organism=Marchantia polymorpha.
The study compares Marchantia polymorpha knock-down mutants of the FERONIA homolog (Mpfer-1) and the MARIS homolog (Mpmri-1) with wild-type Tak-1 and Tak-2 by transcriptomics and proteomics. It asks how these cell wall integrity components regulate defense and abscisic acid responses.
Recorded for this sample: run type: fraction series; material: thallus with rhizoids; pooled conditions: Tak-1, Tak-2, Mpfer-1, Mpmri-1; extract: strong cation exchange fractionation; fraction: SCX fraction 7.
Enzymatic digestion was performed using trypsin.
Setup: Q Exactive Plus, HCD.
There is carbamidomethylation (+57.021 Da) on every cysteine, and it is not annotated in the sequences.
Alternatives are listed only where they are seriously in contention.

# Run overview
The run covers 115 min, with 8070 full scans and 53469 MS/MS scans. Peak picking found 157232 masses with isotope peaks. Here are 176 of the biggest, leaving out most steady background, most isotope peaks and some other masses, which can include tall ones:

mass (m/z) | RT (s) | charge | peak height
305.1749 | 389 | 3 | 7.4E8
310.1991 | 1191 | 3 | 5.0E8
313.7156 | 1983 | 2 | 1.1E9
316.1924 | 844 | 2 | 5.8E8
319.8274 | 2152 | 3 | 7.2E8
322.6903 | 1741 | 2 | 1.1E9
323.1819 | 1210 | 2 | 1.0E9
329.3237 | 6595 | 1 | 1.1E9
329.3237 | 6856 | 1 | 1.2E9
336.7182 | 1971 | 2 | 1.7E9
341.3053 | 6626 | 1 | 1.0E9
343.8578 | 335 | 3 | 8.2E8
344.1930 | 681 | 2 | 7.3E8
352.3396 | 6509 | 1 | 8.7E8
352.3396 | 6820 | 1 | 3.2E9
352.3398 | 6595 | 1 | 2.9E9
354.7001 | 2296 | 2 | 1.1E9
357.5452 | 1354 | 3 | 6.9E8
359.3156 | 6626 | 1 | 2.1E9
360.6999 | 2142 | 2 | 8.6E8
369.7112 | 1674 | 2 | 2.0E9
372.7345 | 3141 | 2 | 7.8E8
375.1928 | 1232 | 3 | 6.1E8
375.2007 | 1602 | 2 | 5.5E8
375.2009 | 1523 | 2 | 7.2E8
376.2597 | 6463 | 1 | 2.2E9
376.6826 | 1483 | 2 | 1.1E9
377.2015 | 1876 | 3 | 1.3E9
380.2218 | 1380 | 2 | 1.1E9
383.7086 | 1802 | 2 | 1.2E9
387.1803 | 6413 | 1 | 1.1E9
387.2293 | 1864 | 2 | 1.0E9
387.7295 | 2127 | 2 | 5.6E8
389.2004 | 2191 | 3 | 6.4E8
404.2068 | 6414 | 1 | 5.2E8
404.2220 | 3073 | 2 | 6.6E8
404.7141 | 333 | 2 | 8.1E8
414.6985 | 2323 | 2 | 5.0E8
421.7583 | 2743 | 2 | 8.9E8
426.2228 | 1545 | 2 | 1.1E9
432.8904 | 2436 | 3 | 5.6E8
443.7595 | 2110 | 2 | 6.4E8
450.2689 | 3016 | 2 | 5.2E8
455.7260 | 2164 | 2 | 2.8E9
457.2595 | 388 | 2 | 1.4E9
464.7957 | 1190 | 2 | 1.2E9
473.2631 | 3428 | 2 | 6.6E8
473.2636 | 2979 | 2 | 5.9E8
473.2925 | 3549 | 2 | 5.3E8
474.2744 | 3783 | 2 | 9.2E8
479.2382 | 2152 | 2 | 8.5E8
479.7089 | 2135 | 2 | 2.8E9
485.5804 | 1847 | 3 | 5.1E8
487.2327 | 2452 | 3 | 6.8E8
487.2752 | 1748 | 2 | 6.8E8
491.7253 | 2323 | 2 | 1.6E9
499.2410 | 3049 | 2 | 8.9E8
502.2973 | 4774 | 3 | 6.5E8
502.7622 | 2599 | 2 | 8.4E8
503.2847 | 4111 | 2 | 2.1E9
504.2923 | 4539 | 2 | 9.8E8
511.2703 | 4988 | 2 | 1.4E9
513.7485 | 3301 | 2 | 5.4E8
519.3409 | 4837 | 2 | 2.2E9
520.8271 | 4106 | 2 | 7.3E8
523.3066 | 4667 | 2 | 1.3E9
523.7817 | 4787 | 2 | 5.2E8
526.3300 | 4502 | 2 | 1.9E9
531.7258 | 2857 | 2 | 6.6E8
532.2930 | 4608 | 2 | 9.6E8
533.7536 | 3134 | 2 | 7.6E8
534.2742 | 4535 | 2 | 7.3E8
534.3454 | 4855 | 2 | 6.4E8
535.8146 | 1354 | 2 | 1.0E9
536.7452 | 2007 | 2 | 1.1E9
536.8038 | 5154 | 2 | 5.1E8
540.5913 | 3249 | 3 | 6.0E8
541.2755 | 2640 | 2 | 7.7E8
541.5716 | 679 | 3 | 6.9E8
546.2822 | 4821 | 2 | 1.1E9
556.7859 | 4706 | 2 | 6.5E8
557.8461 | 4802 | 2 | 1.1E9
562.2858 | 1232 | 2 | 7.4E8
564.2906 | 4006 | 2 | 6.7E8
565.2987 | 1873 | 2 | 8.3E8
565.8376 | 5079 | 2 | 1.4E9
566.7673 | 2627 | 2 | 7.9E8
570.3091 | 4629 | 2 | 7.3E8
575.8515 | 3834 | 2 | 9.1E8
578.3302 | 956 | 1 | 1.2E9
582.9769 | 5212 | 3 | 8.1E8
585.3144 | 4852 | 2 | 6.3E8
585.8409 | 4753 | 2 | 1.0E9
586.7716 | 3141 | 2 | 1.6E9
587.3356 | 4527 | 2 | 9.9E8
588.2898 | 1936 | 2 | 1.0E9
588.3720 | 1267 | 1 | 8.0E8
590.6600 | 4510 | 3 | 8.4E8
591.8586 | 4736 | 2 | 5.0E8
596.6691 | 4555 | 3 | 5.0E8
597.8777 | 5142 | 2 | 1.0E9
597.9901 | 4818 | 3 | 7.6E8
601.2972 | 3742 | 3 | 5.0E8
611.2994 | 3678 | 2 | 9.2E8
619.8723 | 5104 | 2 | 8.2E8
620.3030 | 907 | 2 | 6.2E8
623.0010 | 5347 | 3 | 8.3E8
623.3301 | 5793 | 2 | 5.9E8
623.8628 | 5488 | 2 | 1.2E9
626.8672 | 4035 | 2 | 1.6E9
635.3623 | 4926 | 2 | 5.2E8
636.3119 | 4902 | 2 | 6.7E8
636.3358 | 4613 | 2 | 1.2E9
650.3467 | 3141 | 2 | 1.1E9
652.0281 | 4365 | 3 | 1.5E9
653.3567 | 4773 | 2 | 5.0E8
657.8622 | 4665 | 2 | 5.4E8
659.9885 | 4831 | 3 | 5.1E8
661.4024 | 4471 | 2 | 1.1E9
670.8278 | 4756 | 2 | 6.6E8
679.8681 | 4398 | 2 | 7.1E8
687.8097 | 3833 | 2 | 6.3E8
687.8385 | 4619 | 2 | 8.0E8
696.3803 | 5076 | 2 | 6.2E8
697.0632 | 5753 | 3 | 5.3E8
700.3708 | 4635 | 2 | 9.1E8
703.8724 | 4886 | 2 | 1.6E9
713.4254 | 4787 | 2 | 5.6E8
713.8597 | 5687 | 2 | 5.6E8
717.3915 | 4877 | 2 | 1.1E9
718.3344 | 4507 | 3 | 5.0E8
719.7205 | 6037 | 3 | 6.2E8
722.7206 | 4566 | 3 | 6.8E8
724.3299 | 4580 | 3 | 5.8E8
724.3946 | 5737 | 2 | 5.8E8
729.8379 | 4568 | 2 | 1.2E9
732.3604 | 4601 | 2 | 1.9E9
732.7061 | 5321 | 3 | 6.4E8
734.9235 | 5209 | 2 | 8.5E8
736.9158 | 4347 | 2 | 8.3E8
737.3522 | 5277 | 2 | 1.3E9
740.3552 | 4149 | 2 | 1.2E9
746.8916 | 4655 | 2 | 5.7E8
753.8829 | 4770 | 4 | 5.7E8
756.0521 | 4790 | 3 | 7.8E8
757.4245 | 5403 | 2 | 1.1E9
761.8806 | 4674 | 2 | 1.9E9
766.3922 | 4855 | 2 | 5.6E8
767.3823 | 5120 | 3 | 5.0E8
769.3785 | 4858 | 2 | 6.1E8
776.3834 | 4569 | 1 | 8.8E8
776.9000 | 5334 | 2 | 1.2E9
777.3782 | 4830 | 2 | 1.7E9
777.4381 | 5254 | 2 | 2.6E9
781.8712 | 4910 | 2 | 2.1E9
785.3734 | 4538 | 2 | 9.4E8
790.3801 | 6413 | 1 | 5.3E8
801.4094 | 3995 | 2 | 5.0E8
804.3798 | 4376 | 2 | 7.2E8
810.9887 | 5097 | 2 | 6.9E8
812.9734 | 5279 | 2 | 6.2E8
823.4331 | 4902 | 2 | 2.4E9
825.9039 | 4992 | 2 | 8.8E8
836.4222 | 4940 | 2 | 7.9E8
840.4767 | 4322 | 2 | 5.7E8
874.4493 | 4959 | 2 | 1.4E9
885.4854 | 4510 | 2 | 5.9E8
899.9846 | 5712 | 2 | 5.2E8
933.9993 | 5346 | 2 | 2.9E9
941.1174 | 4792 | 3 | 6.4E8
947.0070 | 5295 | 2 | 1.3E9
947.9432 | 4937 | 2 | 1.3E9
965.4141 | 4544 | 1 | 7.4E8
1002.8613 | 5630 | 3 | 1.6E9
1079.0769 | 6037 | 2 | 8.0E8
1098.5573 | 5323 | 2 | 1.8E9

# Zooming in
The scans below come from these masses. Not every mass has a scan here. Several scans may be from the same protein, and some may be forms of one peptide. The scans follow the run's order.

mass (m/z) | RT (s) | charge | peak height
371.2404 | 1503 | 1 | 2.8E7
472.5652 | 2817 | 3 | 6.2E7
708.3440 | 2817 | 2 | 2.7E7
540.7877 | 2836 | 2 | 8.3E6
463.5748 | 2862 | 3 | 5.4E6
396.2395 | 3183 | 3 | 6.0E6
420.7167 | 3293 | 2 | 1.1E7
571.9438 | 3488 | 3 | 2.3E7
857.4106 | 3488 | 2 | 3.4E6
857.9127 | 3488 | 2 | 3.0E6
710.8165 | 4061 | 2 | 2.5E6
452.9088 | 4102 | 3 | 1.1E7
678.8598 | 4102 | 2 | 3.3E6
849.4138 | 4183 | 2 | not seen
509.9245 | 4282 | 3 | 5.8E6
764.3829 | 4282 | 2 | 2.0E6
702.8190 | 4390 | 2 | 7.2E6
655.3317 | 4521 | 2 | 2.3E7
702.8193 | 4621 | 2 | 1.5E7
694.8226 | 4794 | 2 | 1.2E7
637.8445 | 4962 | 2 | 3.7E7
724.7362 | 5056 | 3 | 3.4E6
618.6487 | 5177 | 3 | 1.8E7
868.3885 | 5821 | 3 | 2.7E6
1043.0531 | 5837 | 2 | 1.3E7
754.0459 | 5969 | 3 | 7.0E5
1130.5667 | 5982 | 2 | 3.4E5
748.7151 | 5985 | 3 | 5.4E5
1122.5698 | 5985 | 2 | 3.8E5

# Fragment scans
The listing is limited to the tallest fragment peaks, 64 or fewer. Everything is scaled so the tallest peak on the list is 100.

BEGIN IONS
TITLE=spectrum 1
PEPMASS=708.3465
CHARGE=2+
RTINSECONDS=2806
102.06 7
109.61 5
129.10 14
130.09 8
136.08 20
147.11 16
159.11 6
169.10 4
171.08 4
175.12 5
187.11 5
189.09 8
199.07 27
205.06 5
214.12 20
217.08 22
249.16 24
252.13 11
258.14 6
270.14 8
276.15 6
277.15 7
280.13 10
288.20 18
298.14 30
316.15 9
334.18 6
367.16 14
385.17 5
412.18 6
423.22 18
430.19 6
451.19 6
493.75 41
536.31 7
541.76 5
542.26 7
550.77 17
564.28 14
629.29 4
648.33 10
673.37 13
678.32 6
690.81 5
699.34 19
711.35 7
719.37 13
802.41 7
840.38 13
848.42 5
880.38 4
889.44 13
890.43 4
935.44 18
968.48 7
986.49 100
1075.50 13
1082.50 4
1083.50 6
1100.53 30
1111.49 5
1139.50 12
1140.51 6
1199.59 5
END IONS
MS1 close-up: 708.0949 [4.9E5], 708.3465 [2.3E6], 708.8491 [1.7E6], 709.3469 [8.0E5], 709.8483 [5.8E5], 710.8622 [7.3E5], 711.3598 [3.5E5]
Peak annotations: {"147.11": "y(1)+", "276.15": "y(2)+", "423.22": "y(3)+", "536.31": "y(4)+", "673.37": "y(5)+", "802.41": "y(6)+", "889.44": "y(7)+", "986.49": "y(8)+", "493.75": "y(8)++", "1100.53": "y(9)+", "550.77": "y(9)++", "1199.59": "y(10)+", "217.08": "b(2)+", "316.15": "b(3)+", "430.19": "b(4)+", "880.38": "b(8)+", "129.10": "y(1)-H2O+", "130.09": "y(1)-NH3+", "258.14": "y(2)-H2O+", "968.48": "y(8)-H2O+", "1083.50": "y(9)-NH3+", "541.76": "y(9)-H2O++", "542.26": "y(9)-NH3++", "199.07": "b(2)-H2O+", "298.14": "b(3)-H2O+", "412.18": "b(4)-H2O+", "102.06": "a(1)+", "189.09": "a(2)+", "699.34": "p-H2O++", "159.11": "internal-SV-CO", "169.10": "internal-SV-H2O", "187.11": "internal-SV", "214.12": "internal-VN", "451.19": "internal-PSEH", "564.28": "internal-PSEHI", "711.35": "internal-PSEHIF"}
What it could be:
1. ESVNPSEHIFEK (confidence 99%)
Source protein: hexokinase (AXG93_4134s1080, A0A176VHS6)

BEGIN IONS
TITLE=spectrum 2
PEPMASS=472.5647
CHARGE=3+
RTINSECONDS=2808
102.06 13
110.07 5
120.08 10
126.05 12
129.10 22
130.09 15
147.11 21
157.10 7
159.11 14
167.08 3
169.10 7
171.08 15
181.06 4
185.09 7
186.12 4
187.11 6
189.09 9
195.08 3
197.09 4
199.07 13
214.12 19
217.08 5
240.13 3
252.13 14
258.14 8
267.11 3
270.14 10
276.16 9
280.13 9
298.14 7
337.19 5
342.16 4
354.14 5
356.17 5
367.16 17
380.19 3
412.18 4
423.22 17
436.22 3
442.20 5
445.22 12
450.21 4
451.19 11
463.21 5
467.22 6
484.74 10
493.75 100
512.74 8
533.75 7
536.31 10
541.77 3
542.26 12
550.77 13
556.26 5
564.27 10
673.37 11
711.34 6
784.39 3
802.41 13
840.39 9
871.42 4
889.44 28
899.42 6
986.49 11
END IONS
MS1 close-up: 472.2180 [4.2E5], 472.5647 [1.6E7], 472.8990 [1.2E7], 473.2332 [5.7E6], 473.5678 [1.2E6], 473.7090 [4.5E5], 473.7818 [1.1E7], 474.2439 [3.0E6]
Same neutral mass as scan 1, in a different charge state and at about the same time. The peaks in common include that scan's y(3)+, y(4)+, y(5)+, y(6)+, y(7)+, y(8)+, y(8)++ and y(9)++.
Peak annotations: {"147.11": "y(1)+", "276.16": "y(2)+", "423.22": "y(3)+", "536.31": "y(4)+", "673.37": "y(5)+", "337.19": "y(5)++", "802.41": "y(6)+", "889.44": "y(7)+", "445.22": "y(7)++", "986.49": "y(8)+", "493.75": "y(8)++", "550.77": "y(9)++", "217.08": "b(2)+", "129.10": "y(1)-H2O+", "130.09": "y(1)-NH3+", "258.14": "y(2)-H2O+", "784.39": "y(6)-H2O+", "871.42": "y(7)-H2O+", "436.22": "y(7)-H2O++", "484.74": "y(8)-H2O++", "541.77": "y(9)-H2O++", "542.26": "y(9)-NH3++", "199.07": "b(2)-H2O+", "298.14": "b(3)-H2O+", "412.18": "b(4)-H2O+", "102.06": "a(1)+", "189.09": "a(2)+", "157.10": "internal-PS-CO", "159.11": "internal-SV-CO", "167.08": "internal-PS-H2O", "169.10": "internal-SV-H2O", "185.09": "internal-PS", "186.12": "internal-VN-CO", "187.11": "internal-SV", "214.12": "internal-VN", "267.11": "internal-EH", "354.14": "internal-SEH", "380.19": "internal-EHI", "451.19": "internal-PSEH", "467.22": "internal-SEHI", "564.27": "internal-PSEHI", "711.34": "internal-PSEHIF", "110.07": "Imm-H", "120.08": "Imm-F"}
What it could be:
1. ESVNPSEHIFEK (confidence 99%)
Source protein: hexokinase (AXG93_4134s1080, A0A176VHS6)

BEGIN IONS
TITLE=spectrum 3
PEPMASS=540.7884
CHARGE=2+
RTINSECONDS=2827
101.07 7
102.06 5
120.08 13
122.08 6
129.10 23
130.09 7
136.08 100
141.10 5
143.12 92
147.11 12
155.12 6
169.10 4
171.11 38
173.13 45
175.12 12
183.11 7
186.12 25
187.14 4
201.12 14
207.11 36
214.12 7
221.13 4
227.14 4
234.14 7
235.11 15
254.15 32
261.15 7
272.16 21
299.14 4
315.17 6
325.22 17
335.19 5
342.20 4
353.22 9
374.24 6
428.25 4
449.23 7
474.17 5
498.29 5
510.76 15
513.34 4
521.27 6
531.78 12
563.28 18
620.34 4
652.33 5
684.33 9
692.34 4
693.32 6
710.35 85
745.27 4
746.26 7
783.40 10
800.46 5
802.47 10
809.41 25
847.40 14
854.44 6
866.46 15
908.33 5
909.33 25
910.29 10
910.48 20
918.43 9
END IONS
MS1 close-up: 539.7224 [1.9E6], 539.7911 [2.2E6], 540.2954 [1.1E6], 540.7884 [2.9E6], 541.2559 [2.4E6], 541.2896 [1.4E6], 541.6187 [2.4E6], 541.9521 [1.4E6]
Peak annotations: {"147.11": "y(1)+", "234.14": "y(2)+", "335.19": "y(3)+", "449.23": "y(4)+", "563.28": "y(5)+", "710.35": "y(6)+", "809.41": "y(7)+", "171.11": "b(2)+", "272.16": "b(3)+", "129.10": "y(1)-H2O+", "130.09": "y(1)-NH3+", "692.34": "y(6)-H2O+", "693.32": "y(6)-NH3+", "254.15": "b(3)-H2O+", "353.22": "b(4)-H2O+", "143.12": "a(2)+", "531.78": "p-H2O++", "173.13": "internal-TV-CO", "183.11": "internal-TV-H2O", "201.12": "internal-TV", "120.08": "Imm-F"}
What it could be:
1. GLTVFNNTSK (confidence 99%)
Source protein: uridine nucleosidase (MARPO_0013s0094, A0A2R6XID3)

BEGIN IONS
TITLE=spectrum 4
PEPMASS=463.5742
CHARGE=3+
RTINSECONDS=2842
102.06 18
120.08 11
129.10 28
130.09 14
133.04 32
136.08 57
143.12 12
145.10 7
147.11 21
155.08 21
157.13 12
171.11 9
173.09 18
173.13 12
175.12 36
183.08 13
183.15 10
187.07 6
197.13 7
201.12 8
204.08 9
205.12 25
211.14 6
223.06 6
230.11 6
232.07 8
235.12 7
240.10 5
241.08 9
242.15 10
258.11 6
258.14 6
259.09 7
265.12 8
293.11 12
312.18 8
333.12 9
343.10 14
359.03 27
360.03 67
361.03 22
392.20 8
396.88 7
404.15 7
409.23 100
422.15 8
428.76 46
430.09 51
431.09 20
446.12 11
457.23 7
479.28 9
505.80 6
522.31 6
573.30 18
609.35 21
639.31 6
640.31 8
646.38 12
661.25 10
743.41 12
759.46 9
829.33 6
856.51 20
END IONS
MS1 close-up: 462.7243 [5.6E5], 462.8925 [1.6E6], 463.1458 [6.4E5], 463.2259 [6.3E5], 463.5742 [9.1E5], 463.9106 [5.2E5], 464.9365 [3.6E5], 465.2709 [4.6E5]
Peak annotations: {"147.11": "y(1)+", "646.38": "y(5)+", "759.46": "y(6)+", "856.51": "y(7)+", "428.76": "y(7)++", "479.28": "y(8)++", "396.88": "y(10)+++", "129.10": "y(1)-H2O+", "130.09": "y(1)-NH3+", "258.14": "y(2)-H2O+", "505.80": "y(9)-H2O++", "183.08": "b(2)-H2O+", "343.10": "b(3)-H2O+", "102.06": "a(1)+", "173.09": "a(2)+", "333.12": "a(3)+", "133.04": "Imm-C(cam)"}
What it could be:
1. EACATPLEKLEK (confidence 90%)
Source protein: hexokinase (AXG93_4134s1080, A0A176VHS6)

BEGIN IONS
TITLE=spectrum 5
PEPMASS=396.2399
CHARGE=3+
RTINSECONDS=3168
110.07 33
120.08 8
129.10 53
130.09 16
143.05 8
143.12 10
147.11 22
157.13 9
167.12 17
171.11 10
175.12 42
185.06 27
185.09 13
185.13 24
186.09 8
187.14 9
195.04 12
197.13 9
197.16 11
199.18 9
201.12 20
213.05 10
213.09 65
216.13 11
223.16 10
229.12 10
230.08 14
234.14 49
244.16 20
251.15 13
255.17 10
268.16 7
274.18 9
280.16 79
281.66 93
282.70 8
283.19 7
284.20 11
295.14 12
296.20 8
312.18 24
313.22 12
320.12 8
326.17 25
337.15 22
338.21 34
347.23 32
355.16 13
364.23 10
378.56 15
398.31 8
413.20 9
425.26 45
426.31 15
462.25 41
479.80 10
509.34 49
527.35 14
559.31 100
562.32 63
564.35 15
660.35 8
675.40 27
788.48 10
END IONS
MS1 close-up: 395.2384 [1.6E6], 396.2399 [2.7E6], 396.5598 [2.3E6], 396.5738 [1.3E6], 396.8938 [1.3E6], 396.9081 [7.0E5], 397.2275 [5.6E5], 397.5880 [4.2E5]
Peak annotations: {"147.11": "y(1)+", "234.14": "y(2)+", "347.23": "y(3)+", "462.25": "y(4)+", "559.31": "y(5)+", "280.16": "y(5)++", "660.35": "y(6)+", "313.22": "b(3)+", "426.31": "b(4)+", "527.35": "b(5)+", "129.10": "y(1)-H2O+", "130.09": "y(1)-NH3+", "216.13": "y(2)-H2O+", "296.20": "b(3)-NH3+", "509.34": "b(5)-H2O+", "255.17": "b(5)-H2O++", "398.31": "a(4)+", "326.17": "internal-PDI", "413.20": "internal-PDIS"}
What it could be:
1. KLALTTPDISK (confidence 99%)
Source protein: hexokinase (AXG93_4134s1080, A0A176VHS6)
Another precursor seems to contribute: DNGLLLHIHR (3+), giving y(1)+ 175.12, b(2)+ 230.08, y(2)+ 312.18, y(3)+ 425.26, y(4)+ 562.32, y(5)+ 675.40, y(6)+ 788.48

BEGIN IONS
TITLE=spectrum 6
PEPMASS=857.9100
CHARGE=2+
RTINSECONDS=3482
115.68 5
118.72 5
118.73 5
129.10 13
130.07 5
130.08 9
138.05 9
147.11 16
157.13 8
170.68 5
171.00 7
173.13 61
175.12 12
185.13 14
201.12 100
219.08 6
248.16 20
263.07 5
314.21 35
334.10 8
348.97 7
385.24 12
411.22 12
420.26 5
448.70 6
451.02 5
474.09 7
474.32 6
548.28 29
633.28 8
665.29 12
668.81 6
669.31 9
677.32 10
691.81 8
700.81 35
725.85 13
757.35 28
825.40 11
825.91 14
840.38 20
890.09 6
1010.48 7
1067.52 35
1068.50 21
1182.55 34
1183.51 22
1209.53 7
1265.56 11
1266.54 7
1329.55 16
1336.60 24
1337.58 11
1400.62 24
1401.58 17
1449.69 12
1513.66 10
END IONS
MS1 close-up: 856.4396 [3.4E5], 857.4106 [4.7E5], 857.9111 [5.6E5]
Peak annotations: {"147.11": "y(1)+", "248.16": "y(2)+", "411.22": "y(3)+", "548.28": "y(4)+", "677.32": "y(5)+", "840.38": "y(6)+", "1010.48": "y(8)+", "1067.52": "y(9)+", "1182.55": "y(10)+", "1329.55": "y(11)+", "665.29": "y(11)++", "1400.62": "y(12)+", "700.81": "y(12)++", "757.35": "y(13)++", "201.12": "b(2)+", "314.21": "b(3)+", "385.24": "b(4)+", "129.10": "y(1)-H2O+", "130.08": "y(1)-NH3+", "668.81": "y(12)-CH4SO++", "691.81": "y(12)-H2O++", "173.13": "a(2)+", "157.13": "internal-IA-CO", "185.13": "internal-IA", "219.08": "internal-AM(ox)", "263.07": "internal-M(ox)D", "669.31": "y(12)-CH4SO++ 13C"}
What it could be:
1. TVIAM(ox)DGGLYEHYTK at M+1 (confidence 99%)
Source protein: hexokinase (AXG93_4134s1080, A0A176VHS6)

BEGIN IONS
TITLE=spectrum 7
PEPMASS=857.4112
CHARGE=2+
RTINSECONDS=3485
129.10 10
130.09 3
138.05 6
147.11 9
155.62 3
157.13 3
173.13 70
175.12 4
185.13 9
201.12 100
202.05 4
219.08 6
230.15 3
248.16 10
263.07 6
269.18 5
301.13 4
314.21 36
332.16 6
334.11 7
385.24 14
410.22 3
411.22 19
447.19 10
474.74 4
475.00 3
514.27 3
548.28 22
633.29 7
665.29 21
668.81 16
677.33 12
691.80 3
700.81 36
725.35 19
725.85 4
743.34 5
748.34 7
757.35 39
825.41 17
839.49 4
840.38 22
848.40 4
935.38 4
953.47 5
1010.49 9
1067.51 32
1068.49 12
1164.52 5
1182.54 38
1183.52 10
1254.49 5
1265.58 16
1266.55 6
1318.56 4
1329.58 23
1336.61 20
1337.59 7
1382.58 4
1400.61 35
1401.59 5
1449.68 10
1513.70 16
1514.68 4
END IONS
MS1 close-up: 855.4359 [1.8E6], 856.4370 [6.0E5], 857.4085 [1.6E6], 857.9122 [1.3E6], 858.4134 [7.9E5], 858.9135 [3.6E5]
Peak annotations: {"147.11": "y(1)+", "248.16": "y(2)+", "411.22": "y(3)+", "548.28": "y(4)+", "677.33": "y(5)+", "840.38": "y(6)+", "953.47": "y(7)+", "1010.49": "y(8)+", "1067.51": "y(9)+", "1182.54": "y(10)+", "1329.58": "y(11)+", "665.29": "y(11)++", "1400.61": "y(12)+", "700.81": "y(12)++", "1513.70": "y(13)+", "757.35": "y(13)++", "201.12": "b(2)+", "314.21": "b(3)+", "385.24": "b(4)+", "129.10": "y(1)-H2O+", "130.09": "y(1)-NH3+", "230.15": "y(2)-H2O+", "1164.52": "y(10)-H2O+", "1265.58": "y(11)-CH4SO+", "633.29": "y(11)-CH4SO++", "1336.61": "y(12)-CH4SO+", "668.81": "y(12)-CH4SO++", "691.80": "y(12)-H2O++", "725.35": "y(13)-CH4SO++", "748.34": "y(13)-H2O++", "514.27": "b(5)-H2O+", "743.34": "b(8)-H2O+", "173.13": "a(2)+", "825.41": "p-CH4SO++", "848.40": "p-H2O++", "157.13": "internal-IA-CO", "185.13": "internal-IA", "219.08": "internal-AM(ox)", "263.07": "internal-M(ox)D", "301.13": "internal-HY", "332.16": "internal-IAM(ox)", "334.11": "internal-AM(ox)D", "447.19": "internal-IAM(ox)D"}
What it could be:
1. TVIAM(ox)DGGLYEHYTK (confidence 99%)
Source protein: hexokinase (AXG93_4134s1080, A0A176VHS6)

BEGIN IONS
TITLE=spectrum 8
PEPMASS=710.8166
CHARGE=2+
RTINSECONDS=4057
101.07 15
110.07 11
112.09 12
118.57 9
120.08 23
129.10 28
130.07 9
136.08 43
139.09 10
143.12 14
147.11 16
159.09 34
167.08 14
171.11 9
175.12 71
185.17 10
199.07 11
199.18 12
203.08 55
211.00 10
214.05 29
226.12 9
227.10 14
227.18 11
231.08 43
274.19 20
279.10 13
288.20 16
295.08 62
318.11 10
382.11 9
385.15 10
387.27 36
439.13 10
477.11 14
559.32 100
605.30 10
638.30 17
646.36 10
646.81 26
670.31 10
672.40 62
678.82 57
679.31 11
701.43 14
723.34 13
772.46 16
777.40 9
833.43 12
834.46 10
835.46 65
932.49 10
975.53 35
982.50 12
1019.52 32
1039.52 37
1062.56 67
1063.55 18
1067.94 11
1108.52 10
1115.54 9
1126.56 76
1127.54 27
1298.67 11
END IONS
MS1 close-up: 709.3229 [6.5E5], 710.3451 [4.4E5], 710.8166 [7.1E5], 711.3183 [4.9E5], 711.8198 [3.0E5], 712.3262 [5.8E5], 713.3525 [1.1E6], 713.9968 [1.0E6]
Peak annotations: {"175.12": "y(1)+", "274.19": "y(2)+", "387.27": "y(3)+", "559.32": "y(5)+", "672.40": "y(6)+", "835.46": "y(7)+", "982.50": "y(8)+", "1039.52": "y(9)+", "1126.56": "y(10)+", "295.08": "b(2)+", "382.11": "b(3)+", "439.13": "b(4)+", "975.53": "y(9)-CH4SO+", "1062.56": "y(10)-CH4SO+", "678.82": "p-CH4SO++", "143.12": "internal-LG-CO", "171.11": "internal-LG", "112.09": "Imm-R-NH3", "136.08": "Imm-Y"}
What it could be:
1. MM(diox)SGM(ox)YLGDLVR (confidence 55%)
2. M(diox)MSGM(ox)YLGDLVR (confidence 35%)
Source protein: hexokinase (AXG93_4134s1080, A0A176VHS6)

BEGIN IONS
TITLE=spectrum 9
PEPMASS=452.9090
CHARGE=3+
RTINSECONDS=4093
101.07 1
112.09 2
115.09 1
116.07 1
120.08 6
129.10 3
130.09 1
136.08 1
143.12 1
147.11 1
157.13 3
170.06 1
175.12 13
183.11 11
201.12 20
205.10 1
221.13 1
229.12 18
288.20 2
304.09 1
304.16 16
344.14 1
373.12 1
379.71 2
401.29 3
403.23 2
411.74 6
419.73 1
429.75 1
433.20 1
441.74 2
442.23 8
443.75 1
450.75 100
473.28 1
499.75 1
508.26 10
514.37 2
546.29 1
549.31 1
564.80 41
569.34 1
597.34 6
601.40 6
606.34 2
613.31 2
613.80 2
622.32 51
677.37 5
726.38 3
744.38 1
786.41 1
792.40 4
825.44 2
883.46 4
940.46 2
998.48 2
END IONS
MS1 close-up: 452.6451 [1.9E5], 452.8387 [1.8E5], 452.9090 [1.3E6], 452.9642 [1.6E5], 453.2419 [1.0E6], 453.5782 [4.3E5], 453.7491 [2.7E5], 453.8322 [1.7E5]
Peak annotations: {"175.12": "y(1)+", "304.16": "y(2)+", "433.20": "y(3)+", "546.29": "y(4)+", "450.75": "y(7)++", "508.26": "y(8)++", "564.80": "y(9)++", "622.32": "y(10)++", "229.12": "b(2)+", "786.41": "y(6)-NH3+", "883.46": "y(7)-NH3+", "441.74": "y(7)-H2O++", "442.23": "y(7)-NH3++", "998.48": "y(8)-NH3+", "499.75": "y(8)-NH3++", "613.31": "y(10)-H2O++", "613.80": "y(10)-NH3++", "201.12": "a(2)+", "344.14": "internal-DLD", "597.34": "internal-PTRLE", "726.38": "internal-PTRLEE", "112.09": "Imm-R-NH3"}
What it could be:
1. LDLDPTRLEER (confidence 99%)
Source protein: hexokinase (AXG93_4134s1080, A0A176VHS6)

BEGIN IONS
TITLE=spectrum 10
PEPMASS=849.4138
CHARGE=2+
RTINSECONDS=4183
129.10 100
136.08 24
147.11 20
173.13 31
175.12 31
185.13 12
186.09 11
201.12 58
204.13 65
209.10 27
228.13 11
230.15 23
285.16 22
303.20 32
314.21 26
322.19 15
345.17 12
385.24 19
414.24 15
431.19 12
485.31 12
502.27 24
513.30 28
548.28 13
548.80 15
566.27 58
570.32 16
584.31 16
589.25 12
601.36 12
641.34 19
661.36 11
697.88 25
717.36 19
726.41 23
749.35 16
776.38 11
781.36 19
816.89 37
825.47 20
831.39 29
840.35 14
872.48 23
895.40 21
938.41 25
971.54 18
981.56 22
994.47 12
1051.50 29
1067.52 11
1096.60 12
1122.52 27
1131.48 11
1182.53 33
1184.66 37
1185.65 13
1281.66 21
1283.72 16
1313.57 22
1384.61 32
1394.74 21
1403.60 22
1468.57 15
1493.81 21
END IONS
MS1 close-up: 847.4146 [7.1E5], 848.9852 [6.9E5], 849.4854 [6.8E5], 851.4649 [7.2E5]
Against scan 7, this peptide measures about 15.99 Da lighter. Shared peaks include scan 7's b(2)+, b(3)+, b(4)+, y(1)+, y(4)+, y(9)+ and y(10)+. Shifted by that mass, divided by the ion's charge: scan 7's y(11)+ to 1313.57, y(12)+ to 1384.61, y(13)++ to 749.35.
Peak annotations: {"147.11": "y(1)+", "548.28": "y(4)+", "1067.52": "y(9)+", "1182.53": "y(10)+", "1313.57": "y(11)+", "1384.61": "y(12)+", "749.35": "y(13)++", "201.12": "b(2)+", "314.21": "b(3)+", "385.24": "b(4)+", "129.10": "y(1)-H2O+", "230.15": "y(2)-H2O+", "173.13": "a(2)+", "228.13": "internal-GGL", "431.19": "internal-IAMD", "136.08": "Imm-Y"}
What it could be:
1. TVIAMDGGLYEHYTK (confidence 99%)
Source protein: hexokinase (AXG93_4134s1080, A0A176VHS6)
Another precursor seems to contribute: KGEVVGGVVGVDANLVGK (2+), giving y(2)+ 204.13, y(3)+ 303.20, b(4)+ 414.24, b(5)+ 513.30, b(6)+ 570.32, y(6)+ 601.36, b(8)+ 726.41, b(9)+ 825.47, y(9)+ 872.48, y(10)+ 971.54, b(12)+ 1096.60, y(13)+ 1184.66, y(14)+ 1283.72

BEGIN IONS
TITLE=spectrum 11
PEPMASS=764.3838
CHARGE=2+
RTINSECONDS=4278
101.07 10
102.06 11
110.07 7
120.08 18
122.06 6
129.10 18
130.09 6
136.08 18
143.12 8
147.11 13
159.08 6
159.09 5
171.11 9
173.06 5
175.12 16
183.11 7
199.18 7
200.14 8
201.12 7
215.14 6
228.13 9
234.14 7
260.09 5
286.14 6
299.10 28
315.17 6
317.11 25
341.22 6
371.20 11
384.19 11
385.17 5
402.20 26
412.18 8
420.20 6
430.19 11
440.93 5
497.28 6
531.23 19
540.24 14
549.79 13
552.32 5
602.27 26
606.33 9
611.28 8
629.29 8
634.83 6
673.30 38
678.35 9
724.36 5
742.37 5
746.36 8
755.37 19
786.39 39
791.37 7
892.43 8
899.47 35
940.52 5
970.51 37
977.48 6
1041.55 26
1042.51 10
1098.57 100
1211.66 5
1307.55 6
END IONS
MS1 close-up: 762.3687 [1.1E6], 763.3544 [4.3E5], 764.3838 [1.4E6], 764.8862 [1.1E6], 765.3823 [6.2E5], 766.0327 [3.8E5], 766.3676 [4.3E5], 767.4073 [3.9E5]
Peak annotations: {"147.11": "y(1)+", "234.14": "y(2)+", "371.20": "y(3)+", "531.23": "y(4)+", "602.27": "y(5)+", "673.30": "y(6)+", "786.39": "y(7)+", "899.47": "y(8)+", "970.51": "y(9)+", "1041.55": "y(10)+", "1098.57": "y(11)+", "549.79": "y(11)++", "1211.66": "y(12)+", "606.33": "y(12)++", "634.83": "y(13)++", "678.35": "y(14)++", "173.06": "b(2)+", "260.09": "b(3)+", "317.11": "b(4)+", "430.19": "b(5)+", "629.29": "b(8)+", "742.37": "b(9)+", "129.10": "y(1)-H2O+", "130.09": "y(1)-NH3+", "299.10": "b(4)-H2O+", "412.18": "b(5)-H2O+", "540.24": "b(7)-H2O+", "611.28": "b(8)-H2O+", "724.36": "b(9)-H2O+", "402.20": "a(5)+", "755.37": "p-H2O++", "143.12": "internal-GI-CO", "171.11": "internal-GI", "228.13": "internal-GIG", "315.17": "internal-GSGI", "110.07": "Imm-H"}
What it could be:
1. DGSGIGAALLAACHSK (confidence 99%)
Source protein: hexokinase (AXG93_4134s1080, A0A176VHS6)

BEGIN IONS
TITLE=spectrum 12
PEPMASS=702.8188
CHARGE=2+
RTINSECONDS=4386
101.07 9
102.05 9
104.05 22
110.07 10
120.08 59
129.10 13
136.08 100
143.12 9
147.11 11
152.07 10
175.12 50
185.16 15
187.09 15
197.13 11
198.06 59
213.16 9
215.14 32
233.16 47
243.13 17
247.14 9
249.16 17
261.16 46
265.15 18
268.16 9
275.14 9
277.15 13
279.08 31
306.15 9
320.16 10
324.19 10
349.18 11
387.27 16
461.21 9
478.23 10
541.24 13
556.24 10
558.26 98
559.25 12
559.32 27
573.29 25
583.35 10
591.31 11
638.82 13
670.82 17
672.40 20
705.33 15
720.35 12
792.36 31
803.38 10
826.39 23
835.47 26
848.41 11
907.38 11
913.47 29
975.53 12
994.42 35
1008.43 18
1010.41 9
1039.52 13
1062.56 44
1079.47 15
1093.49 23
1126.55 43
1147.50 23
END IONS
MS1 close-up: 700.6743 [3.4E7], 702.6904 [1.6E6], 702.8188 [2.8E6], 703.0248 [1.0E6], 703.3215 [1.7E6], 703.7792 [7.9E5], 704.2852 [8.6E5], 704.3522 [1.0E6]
Peak annotations: {"175.12": "y(1)+", "387.27": "y(3)+", "559.32": "y(5)+", "672.40": "y(6)+", "835.47": "y(7)+", "1039.52": "y(9)+", "1126.55": "y(10)+", "279.08": "b(2)+", "975.53": "y(9)-CH4SO+", "1062.56": "y(10)-CH4SO+", "670.82": "p-CH4SO++", "104.05": "Imm-M", "136.08": "Imm-Y"}
What it could be:
1. M(ox)MSGM(ox)YLGDLVR (confidence 55%)
2. MM(ox)SGM(ox)YLGDLVR (confidence 45%)
Source protein: hexokinase (AXG93_4134s1080, A0A176VHS6)

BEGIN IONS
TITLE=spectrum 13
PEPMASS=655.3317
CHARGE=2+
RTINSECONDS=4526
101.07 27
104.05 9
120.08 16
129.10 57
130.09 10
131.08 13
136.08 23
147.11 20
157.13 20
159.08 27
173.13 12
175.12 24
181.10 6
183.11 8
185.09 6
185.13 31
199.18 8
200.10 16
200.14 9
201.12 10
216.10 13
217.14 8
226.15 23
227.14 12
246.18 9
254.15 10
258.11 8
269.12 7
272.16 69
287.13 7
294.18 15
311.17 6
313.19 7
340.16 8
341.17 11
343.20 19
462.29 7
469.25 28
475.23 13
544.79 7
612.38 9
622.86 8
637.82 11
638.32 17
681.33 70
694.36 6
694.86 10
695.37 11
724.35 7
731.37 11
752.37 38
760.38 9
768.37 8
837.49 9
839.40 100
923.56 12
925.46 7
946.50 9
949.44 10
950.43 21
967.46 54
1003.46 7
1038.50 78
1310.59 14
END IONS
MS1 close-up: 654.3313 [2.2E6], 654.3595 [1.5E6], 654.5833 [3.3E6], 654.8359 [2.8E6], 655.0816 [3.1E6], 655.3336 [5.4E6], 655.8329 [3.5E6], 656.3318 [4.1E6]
Peak annotations: {"175.12": "y(1)+", "469.25": "y(3)+", "681.33": "y(5)+", "752.37": "y(6)+", "839.40": "y(7)+", "967.46": "y(8)+", "1038.50": "y(9)+", "159.08": "b(2)+", "272.16": "b(3)+", "343.20": "b(4)+", "950.43": "y(8)-NH3+", "475.23": "y(8)-H2O++", "254.15": "b(3)-H2O+", "131.08": "a(2)+", "157.13": "internal-AI-CO", "185.13": "internal-AI", "200.10": "internal-AQ", "216.10": "internal-QS", "269.12": "internal-AQS-H2O", "287.13": "internal-AQS", "313.19": "internal-IAQ", "101.07": "Imm-Q", "120.08": "Imm-F"}
What it could be:
1. SAIAQSAPDFFR (confidence 99%)
Source protein: uridine nucleosidase (MARPO_0013s0094, A0A2R6XID3)

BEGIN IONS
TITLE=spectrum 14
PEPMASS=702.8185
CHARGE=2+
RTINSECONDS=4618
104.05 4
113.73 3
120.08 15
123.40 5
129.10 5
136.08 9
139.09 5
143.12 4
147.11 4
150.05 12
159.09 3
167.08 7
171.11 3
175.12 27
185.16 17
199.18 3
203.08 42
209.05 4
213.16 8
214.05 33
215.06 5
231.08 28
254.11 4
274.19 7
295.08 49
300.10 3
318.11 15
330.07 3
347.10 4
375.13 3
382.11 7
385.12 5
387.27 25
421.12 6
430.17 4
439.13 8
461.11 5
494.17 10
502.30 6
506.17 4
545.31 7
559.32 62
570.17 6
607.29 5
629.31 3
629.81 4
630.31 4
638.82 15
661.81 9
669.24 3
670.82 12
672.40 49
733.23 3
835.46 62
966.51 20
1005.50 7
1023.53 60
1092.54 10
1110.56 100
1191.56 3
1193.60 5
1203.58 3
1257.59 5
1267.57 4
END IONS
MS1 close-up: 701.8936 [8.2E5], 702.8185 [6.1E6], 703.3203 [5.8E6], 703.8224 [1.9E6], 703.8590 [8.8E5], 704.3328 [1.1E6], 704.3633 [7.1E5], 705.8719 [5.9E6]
Peak annotations: {"175.12": "y(1)+", "274.19": "y(2)+", "387.27": "y(3)+", "502.30": "y(4)+", "559.32": "y(5)+", "672.40": "y(6)+", "835.46": "y(7)+", "966.51": "y(8)+", "1023.53": "y(9)+", "1110.56": "y(10)+", "1257.59": "y(11)+", "629.31": "y(11)++", "295.08": "b(2)+", "382.11": "b(3)+", "439.13": "b(4)+", "570.17": "b(5)+", "733.23": "b(6)+", "1092.54": "y(10)-H2O+", "1193.60": "y(11)-CH4SO+", "231.08": "b(2)-CH4SO+", "318.11": "b(3)-CH4SO+", "375.13": "b(4)-CH4SO+", "421.12": "b(4)-H2O+", "506.17": "b(5)-CH4SO+", "669.24": "b(6)-CH4SO+", "670.82": "p-CH4SO++", "143.12": "internal-LG-CO", "171.11": "internal-LG", "185.16": "internal-LV-CO", "213.16": "internal-LV", "104.05": "Imm-M", "136.08": "Imm-Y", "629.81": "y(11)++ 13C"}
What it could be:
1. M(ox)M(ox)SGMYLGDLVR (confidence 99%)
Source protein: hexokinase (AXG93_4134s1080, A0A176VHS6)

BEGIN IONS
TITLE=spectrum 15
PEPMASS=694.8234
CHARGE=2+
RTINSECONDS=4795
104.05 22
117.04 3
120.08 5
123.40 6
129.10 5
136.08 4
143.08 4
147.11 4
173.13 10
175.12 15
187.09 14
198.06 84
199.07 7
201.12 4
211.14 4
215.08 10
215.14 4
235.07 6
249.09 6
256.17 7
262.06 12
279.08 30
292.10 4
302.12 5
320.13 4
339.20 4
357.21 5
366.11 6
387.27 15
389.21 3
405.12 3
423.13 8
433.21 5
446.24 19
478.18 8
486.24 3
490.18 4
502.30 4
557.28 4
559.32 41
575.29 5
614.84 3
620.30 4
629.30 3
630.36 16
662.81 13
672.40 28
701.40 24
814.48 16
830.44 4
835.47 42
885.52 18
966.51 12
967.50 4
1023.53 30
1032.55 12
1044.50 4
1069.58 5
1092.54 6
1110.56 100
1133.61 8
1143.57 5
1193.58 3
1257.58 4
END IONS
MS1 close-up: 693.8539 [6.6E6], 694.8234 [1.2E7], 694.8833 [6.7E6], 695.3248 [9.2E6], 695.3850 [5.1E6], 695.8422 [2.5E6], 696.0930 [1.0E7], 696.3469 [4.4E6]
Relative to scan 14, the neutral mass is about 15.99 Da lighter. Shared peaks include scan 14's y(4)+, y(5)+, y(6)+, y(7)+, y(8)+, y(9)+, y(10)+ and y(11)++. Moved by the same mass: scan 14's b(2)+ to 279.08, b(3)+ to 366.11, b(4)+ to 423.13.
Peak annotations: {"175.12": "y(1)+", "387.27": "y(3)+", "502.30": "y(4)+", "559.32": "y(5)+", "672.40": "y(6)+", "835.47": "y(7)+", "966.51": "y(8)+", "1023.53": "y(9)+", "1110.56": "y(10)+", "629.30": "y(11)++", "279.08": "b(2)+", "366.11": "b(3)+", "423.13": "b(4)+", "1092.54": "y(10)-H2O+", "620.30": "y(11)-H2O++", "215.08": "b(2)-CH4SO+", "302.12": "b(3)-CH4SO+", "405.12": "b(4)-H2O+", "490.18": "b(5)-CH4SO+", "235.07": "internal-M(ox)S", "292.10": "internal-M(ox)SG", "104.05": "Imm-M", "136.08": "Imm-Y"}
What it could be:
1. MM(ox)SGMYLGDLVR (confidence 98%)
Source protein: hexokinase (AXG93_4134s1080, A0A176VHS6)

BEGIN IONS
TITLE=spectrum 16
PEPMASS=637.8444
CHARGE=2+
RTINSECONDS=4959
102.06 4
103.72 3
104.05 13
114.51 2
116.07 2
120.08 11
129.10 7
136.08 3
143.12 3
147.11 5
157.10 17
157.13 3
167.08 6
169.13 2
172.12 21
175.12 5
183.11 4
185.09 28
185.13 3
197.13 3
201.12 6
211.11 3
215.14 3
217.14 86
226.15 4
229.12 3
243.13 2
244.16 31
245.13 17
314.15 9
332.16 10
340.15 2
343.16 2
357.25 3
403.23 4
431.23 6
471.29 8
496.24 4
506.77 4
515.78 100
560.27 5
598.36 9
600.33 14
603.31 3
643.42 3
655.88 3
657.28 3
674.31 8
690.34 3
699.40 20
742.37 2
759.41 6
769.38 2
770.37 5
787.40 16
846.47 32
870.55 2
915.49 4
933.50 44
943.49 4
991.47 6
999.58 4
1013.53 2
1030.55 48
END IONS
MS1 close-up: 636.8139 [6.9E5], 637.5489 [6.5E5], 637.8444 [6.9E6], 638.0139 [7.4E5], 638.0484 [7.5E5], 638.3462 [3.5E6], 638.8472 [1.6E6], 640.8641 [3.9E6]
Peak annotations: {"147.11": "y(1)+", "244.16": "y(2)+", "357.25": "y(3)+", "471.29": "y(4)+", "600.33": "y(5)+", "699.40": "y(6)+", "846.47": "y(7)+", "933.50": "y(8)+", "1030.55": "y(9)+", "515.78": "y(9)++", "245.13": "b(2)+", "129.10": "y(1)-H2O+", "226.15": "y(2)-H2O+", "915.49": "y(8)-H2O+", "506.77": "y(9)-H2O++", "217.14": "a(2)+", "157.10": "internal-PS-CO", "167.08": "internal-PS-H2O", "185.09": "internal-PS", "201.12": "internal-VE-CO", "211.11": "internal-VE-H2O", "229.12": "internal-VE", "314.15": "internal-PSF-H2O", "332.16": "internal-PSF", "343.16": "internal-VEN", "431.23": "internal-PSFV", "560.27": "internal-PSFVE", "674.31": "internal-PSFVEN", "102.06": "Imm-E", "104.05": "Imm-M", "120.08": "Imm-F"}
What it could be:
1. MLPSFVENLPK (confidence 99%)
Source protein: hexokinase (AXG93_4134s1080, A0A176VHS6)

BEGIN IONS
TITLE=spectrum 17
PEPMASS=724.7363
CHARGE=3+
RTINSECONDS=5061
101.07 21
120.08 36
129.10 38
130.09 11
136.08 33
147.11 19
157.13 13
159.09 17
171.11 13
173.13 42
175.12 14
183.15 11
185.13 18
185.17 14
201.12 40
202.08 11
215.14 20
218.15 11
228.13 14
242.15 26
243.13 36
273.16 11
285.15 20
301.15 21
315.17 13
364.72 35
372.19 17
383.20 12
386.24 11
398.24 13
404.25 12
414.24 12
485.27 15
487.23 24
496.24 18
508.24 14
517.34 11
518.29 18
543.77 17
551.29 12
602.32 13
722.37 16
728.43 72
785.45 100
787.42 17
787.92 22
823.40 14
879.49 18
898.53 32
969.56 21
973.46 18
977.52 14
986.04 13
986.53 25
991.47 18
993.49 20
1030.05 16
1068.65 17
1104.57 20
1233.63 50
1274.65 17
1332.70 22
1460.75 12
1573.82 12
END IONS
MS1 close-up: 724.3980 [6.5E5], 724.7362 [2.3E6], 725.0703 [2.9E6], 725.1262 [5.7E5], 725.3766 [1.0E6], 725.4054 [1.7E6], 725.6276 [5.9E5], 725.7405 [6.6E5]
Peak annotations: {"147.11": "y(1)+", "218.15": "y(2)+", "518.29": "y(5)+", "728.43": "y(7)+", "364.72": "y(7)++", "785.45": "y(8)+", "898.53": "y(9)+", "969.56": "y(10)+", "1068.65": "y(11)+", "508.24": "b(4)+", "991.47": "b(9)+", "496.24": "b(9)++", "1104.57": "b(10)+", "602.32": "b(11)++", "1274.65": "b(12)+", "129.10": "y(1)-H2O+", "130.09": "y(1)-NH3+", "201.12": "y(2)-NH3+", "414.24": "y(4)-NH3+", "973.46": "b(9)-H2O+", "487.23": "b(9)-H2O++", "543.77": "b(10)-H2O++", "157.13": "internal-AL-CO", "171.11": "internal-VA", "185.13": "internal-AL", "202.08": "internal-SN", "215.14": "internal-TI", "242.15": "internal-ALG", "285.15": "internal-NVA", "301.15": "internal-SNV", "315.17": "internal-LSN", "372.19": "internal-SNVA", "383.20": "internal-PGEV", "136.08": "Imm-Y"}
What it could be:
1. SKEYPGEVTIVALGPLSNVAK (confidence 98%)
Source protein: uridine nucleosidase (MARPO_0013s0094, A0A2R6XID3)

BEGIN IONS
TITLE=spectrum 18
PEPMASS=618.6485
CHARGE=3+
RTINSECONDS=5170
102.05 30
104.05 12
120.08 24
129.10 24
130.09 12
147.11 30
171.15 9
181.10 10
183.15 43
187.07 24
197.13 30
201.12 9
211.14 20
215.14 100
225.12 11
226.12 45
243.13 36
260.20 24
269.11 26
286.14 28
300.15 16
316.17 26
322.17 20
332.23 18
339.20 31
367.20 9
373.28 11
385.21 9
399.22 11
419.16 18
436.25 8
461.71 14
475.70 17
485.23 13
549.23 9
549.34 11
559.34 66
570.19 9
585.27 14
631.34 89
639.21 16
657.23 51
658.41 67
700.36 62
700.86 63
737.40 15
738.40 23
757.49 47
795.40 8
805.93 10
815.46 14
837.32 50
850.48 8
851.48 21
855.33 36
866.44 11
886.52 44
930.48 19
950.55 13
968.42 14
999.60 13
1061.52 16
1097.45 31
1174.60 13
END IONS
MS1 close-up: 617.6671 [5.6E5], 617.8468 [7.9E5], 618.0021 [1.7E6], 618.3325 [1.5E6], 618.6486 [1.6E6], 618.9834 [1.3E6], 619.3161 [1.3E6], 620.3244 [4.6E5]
Peak annotations: {"147.11": "y(1)+", "260.20": "y(2)+", "373.28": "y(3)+", "559.34": "y(5)+", "658.41": "y(6)+", "757.49": "y(7)+", "886.52": "y(8)+", "999.60": "y(9)+", "269.11": "b(2)+", "570.19": "b(5)+", "657.23": "b(6)+", "855.33": "b(8)+", "968.42": "b(9)+", "1097.45": "b(10)+", "549.23": "b(10)++", "129.10": "y(1)-H2O+", "130.09": "y(1)-NH3+", "639.21": "b(6)-H2O+", "837.32": "b(8)-H2O+", "419.16": "b(8)-H2O++", "475.70": "b(9)-H2O++", "286.14": "internal-SPT", "300.15": "internal-GEI", "385.21": "internal-EVVG", "399.22": "internal-SPTL", "102.05": "Imm-E", "104.05": "Imm-M"}
What it could be:
1. MHADDSPTLEVVGEILK (confidence 99%)
Source protein: hexokinase (AXG93_4134s1080, A0A176VHS6)

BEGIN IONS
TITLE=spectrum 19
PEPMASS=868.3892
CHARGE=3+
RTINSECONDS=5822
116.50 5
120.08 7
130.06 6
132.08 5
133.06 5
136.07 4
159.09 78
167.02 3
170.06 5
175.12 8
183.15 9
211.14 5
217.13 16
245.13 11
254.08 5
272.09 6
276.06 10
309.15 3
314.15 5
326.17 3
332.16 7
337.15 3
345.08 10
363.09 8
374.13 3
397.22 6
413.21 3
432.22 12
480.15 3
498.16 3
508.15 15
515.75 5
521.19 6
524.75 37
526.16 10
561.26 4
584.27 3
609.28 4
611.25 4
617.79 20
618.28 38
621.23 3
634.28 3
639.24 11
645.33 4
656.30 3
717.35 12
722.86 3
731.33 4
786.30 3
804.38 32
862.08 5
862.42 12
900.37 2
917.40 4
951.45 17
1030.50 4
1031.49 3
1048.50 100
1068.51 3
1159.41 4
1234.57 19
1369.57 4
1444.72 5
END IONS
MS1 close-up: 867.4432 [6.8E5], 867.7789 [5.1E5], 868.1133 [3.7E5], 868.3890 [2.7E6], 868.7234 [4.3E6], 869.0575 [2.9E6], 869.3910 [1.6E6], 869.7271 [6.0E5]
Peak annotations: {"175.12": "y(1)+", "432.22": "y(4)+", "561.26": "y(5)+", "618.28": "y(6)+", "717.35": "y(7)+", "804.38": "y(8)+", "951.45": "y(9)+", "1048.50": "y(10)+", "524.75": "y(10)++", "1234.57": "y(11)+", "617.79": "y(11)++", "1444.72": "y(13)+", "722.86": "y(13)++", "276.06": "b(2)+", "363.09": "b(3)+", "526.16": "b(4)+", "639.24": "b(5)+", "786.30": "b(6)+", "1369.57": "b(12)+", "1030.50": "y(10)-H2O+", "515.75": "y(10)-H2O++", "609.28": "y(11)-NH3++", "345.08": "b(3)-H2O+", "508.15": "b(4)-H2O+", "621.23": "b(5)-H2O+", "498.16": "a(4)+", "611.25": "a(5)+", "183.15": "internal-PI-CO", "211.14": "internal-PI", "217.13": "internal-PF-CO", "245.13": "internal-PF", "314.15": "internal-PFS-H2O", "326.17": "internal-DPI", "332.16": "internal-PFS", "374.13": "internal-NGSD", "397.22": "internal-PIW", "120.08": "Imm-F", "136.07": "Imm-Y", "159.09": "Imm-W"}
What it could be:
1. DCSYIFNGSDPIWPFSVGEGAER (confidence 99%)
Source protein: MICOS complex subunit MIC10 (Mp_6g05840, A0AAF6BNZ3)

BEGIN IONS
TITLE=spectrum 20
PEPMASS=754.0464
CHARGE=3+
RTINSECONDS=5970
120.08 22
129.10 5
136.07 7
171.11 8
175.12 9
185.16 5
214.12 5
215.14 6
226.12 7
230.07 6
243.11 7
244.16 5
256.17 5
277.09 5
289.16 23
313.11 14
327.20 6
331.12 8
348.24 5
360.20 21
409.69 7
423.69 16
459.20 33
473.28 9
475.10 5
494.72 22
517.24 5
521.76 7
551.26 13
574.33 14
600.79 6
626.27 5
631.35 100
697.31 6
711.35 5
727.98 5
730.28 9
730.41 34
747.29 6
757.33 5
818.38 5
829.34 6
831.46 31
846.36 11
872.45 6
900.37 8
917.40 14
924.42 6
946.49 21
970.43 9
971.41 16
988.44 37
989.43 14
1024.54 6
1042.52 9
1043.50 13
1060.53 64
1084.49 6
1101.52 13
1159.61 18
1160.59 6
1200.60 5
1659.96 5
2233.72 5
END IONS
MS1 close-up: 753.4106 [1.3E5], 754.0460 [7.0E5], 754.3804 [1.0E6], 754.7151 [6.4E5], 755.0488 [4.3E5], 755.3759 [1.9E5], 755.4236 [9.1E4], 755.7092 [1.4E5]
Peak annotations: {"175.12": "y(1)+", "289.16": "y(3)+", "360.20": "y(4)+", "473.28": "y(5)+", "574.33": "y(6)+", "631.35": "y(7)+", "730.41": "y(8)+", "831.46": "y(9)+", "946.49": "y(10)+", "1060.53": "y(11)+", "1159.61": "y(12)+", "243.11": "b(2)+", "747.29": "b(6)+", "846.36": "b(7)+", "917.40": "b(8)+", "988.44": "b(9)+", "1101.52": "b(10)+", "1042.52": "y(11)-H2O+", "1043.50": "y(11)-NH3+", "521.76": "y(11)-H2O++", "730.28": "b(6)-NH3+", "829.34": "b(7)-NH3+", "900.37": "b(8)-NH3+", "970.43": "b(9)-H2O+", "971.41": "b(9)-NH3+", "1084.49": "b(10)-NH3+", "171.11": "internal-VA", "214.12": "internal-VN", "215.14": "internal-TL", "230.07": "internal-ND", "256.17": "internal-AAL", "277.09": "internal-M(ox)E", "313.11": "internal-NDT-H2O", "327.20": "internal-LVN", "331.12": "internal-NDT"}
What it could be:
1. QNLDM(ox)EVAALVNDTVGTLAGGR (confidence 99%)
Source protein: hexokinase (AXG93_4134s1080, A0A176VHS6)

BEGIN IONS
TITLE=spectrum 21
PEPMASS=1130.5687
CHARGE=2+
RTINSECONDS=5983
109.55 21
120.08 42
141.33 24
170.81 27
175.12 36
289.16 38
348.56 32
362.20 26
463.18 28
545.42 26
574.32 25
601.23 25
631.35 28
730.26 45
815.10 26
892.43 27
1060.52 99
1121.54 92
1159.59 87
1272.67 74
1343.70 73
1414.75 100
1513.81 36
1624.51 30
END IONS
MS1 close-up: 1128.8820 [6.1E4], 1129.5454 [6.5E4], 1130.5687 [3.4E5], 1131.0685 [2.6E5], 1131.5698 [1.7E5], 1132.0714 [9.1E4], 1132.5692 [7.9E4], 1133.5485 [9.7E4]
Same neutral mass as scan 20, in a different charge state and at about the same time. Shared peaks include that scan's y(1)+, y(3)+, y(6)+, y(7)+, y(11)+ and y(12)+.
Peak annotations: {"175.12": "y(1)+", "289.16": "y(3)+", "574.32": "y(6)+", "631.35": "y(7)+", "1060.52": "y(11)+", "1159.59": "y(12)+", "1272.67": "y(13)+", "1343.70": "y(14)+", "1414.75": "y(15)+", "1513.81": "y(16)+", "601.23": "b(5)-NH3+", "730.26": "b(6)-NH3+", "1121.54": "p-H2O++"}
What it could be:
1. QNLDM(ox)EVAALVNDTVGTLAGGR (confidence 90%)
Source protein: hexokinase (AXG93_4134s1080, A0A176VHS6)

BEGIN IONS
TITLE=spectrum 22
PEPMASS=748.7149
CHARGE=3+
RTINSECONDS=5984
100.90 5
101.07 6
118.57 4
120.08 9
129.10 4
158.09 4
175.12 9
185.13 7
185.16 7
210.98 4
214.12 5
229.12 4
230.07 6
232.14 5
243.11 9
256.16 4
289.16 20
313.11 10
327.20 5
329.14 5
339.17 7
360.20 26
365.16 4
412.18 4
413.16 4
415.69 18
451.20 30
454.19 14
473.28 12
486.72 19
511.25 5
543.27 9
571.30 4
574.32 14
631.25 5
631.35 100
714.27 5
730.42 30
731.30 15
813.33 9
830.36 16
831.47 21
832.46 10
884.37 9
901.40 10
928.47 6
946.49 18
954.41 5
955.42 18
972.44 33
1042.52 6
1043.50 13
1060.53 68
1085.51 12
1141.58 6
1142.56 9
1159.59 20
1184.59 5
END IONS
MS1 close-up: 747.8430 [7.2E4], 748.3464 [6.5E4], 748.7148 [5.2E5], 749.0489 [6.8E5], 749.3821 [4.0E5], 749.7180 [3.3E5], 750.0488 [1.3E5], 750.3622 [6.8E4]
Against scan 20, this peptide measures about 15.99 Da lighter. Recurring here: that scan's y(5)+, y(6)+, y(7)+, y(8)+, y(9)+, y(10)+, y(11)+ and y(12)+. Shifted by that mass: that scan's b(6)+ to 731.30, b(7)+ to 830.36, b(8)+ to 901.40, b(9)+ to 972.44, b(10)+ to 1085.51.
Peak annotations: {"175.12": "y(1)+", "232.14": "y(2)+", "289.16": "y(3)+", "360.20": "y(4)+", "473.28": "y(5)+", "574.32": "y(6)+", "631.35": "y(7)+", "730.42": "y(8)+", "831.47": "y(9)+", "946.49": "y(10)+", "1060.53": "y(11)+", "1159.59": "y(12)+", "243.11": "b(2)+", "731.30": "b(6)+", "830.36": "b(7)+", "901.40": "b(8)+", "972.44": "b(9)+", "1085.51": "b(10)+", "1184.59": "b(11)+", "158.09": "y(1)-NH3+", "928.47": "y(10)-H2O+", "1042.52": "y(11)-H2O+", "1043.50": "y(11)-NH3+", "1141.58": "y(12)-H2O+", "1142.56": "y(12)-NH3+", "571.30": "y(12)-H2O++", "339.17": "b(3)-NH3+", "454.19": "b(4)-NH3+", "714.27": "b(6)-NH3+", "813.33": "b(7)-NH3+", "884.37": "b(8)-NH3+", "955.42": "b(9)-NH3+", "101.07": "a(1)+", "185.13": "internal-AL", "214.12": "internal-VN", "229.12": "internal-LD", "230.07": "internal-ND", "256.16": "internal-AAL", "327.20": "internal-LVN", "329.14": "internal-VND"}
What it could be:
1. QNLDMEVAALVNDTVGTLAGGR (confidence 99%)
Source protein: hexokinase (AXG93_4134s1080, A0A176VHS6)

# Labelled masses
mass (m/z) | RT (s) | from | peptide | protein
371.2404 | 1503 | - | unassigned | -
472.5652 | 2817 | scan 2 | ESVNPSEHIFEK | hexokinase (A0A176VHS6)
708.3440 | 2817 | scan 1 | ESVNPSEHIFEK | hexokinase (A0A176VHS6)
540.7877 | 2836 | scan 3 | GLTVFNNTSK | uridine nucleosidase (A0A2R6XID3)
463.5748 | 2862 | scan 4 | EACATPLEKLEK | hexokinase (A0A176VHS6)
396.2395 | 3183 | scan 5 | KLALTTPDISK | hexokinase (A0A176VHS6)
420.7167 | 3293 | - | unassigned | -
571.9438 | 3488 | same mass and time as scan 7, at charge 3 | TVIAM(ox)DGGLYEHYTK | hexokinase (A0A176VHS6)
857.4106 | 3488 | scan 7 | TVIAM(ox)DGGLYEHYTK | hexokinase (A0A176VHS6)
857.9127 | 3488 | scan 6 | TVIAM(ox)DGGLYEHYTK at M+1 | hexokinase (A0A176VHS6)
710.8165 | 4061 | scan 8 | MM(diox)SGM(ox)YLGDLVR (site uncertain) | hexokinase (A0A176VHS6)
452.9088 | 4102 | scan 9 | LDLDPTRLEER | hexokinase (A0A176VHS6)
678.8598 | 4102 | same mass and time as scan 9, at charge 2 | LDLDPTRLEER | hexokinase (A0A176VHS6)
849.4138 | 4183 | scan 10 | TVIAMDGGLYEHYTK | hexokinase (A0A176VHS6)
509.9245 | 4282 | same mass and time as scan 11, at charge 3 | DGSGIGAALLAACHSK | hexokinase (A0A176VHS6)
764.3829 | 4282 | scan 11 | DGSGIGAALLAACHSK | hexokinase (A0A176VHS6)
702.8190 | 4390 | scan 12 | M(ox)MSGM(ox)YLGDLVR (site uncertain) | hexokinase (A0A176VHS6)
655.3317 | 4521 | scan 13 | SAIAQSAPDFFR | uridine nucleosidase (A0A2R6XID3)
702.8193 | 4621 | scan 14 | M(ox)M(ox)SGMYLGDLVR | hexokinase (A0A176VHS6)
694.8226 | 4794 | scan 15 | MM(ox)SGMYLGDLVR | hexokinase (A0A176VHS6)
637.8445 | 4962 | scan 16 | MLPSFVENLPK | hexokinase (A0A176VHS6)
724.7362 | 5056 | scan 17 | SKEYPGEVTIVALGPLSNVAK | uridine nucleosidase (A0A2R6XID3)
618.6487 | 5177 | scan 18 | MHADDSPTLEVVGEILK | hexokinase (A0A176VHS6)
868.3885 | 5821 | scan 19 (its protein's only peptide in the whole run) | DCSYIFNGSDPIWPFSVGEGAER | MICOS complex subunit MIC10 (A0AAF6BNZ3) (rests on one peptide)
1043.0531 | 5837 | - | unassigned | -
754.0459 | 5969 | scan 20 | QNLDM(ox)EVAALVNDTVGTLAGGR | hexokinase (A0A176VHS6)
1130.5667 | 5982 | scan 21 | QNLDM(ox)EVAALVNDTVGTLAGGR | hexokinase (A0A176VHS6)
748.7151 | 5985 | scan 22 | QNLDMEVAALVNDTVGTLAGGR | hexokinase (A0A176VHS6)
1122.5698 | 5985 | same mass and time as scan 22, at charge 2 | QNLDMEVAALVNDTVGTLAGGR | hexokinase (A0A176VHS6)

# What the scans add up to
- Scans 1, 2, 4, 5, 6, 7, 8, 9, 10, 11, 12, 14, 15, 16, 18, 20, 21 and 22: 10 peptides of hexokinase (AXG93_4134s1080, A0A176VHS6). These scans cover residues 94-105, 128-138, 265-286, 352-375, 399-426, 429-439, 481-495 and 523-538 of its 776 residues.
- Scans 3, 13 and 17: 3 peptides of uridine nucleosidase (MARPO_0013s0094, A0A2R6XID3). These scans cover residues 113-124, 127-147 and 286-295 of its 331 residues.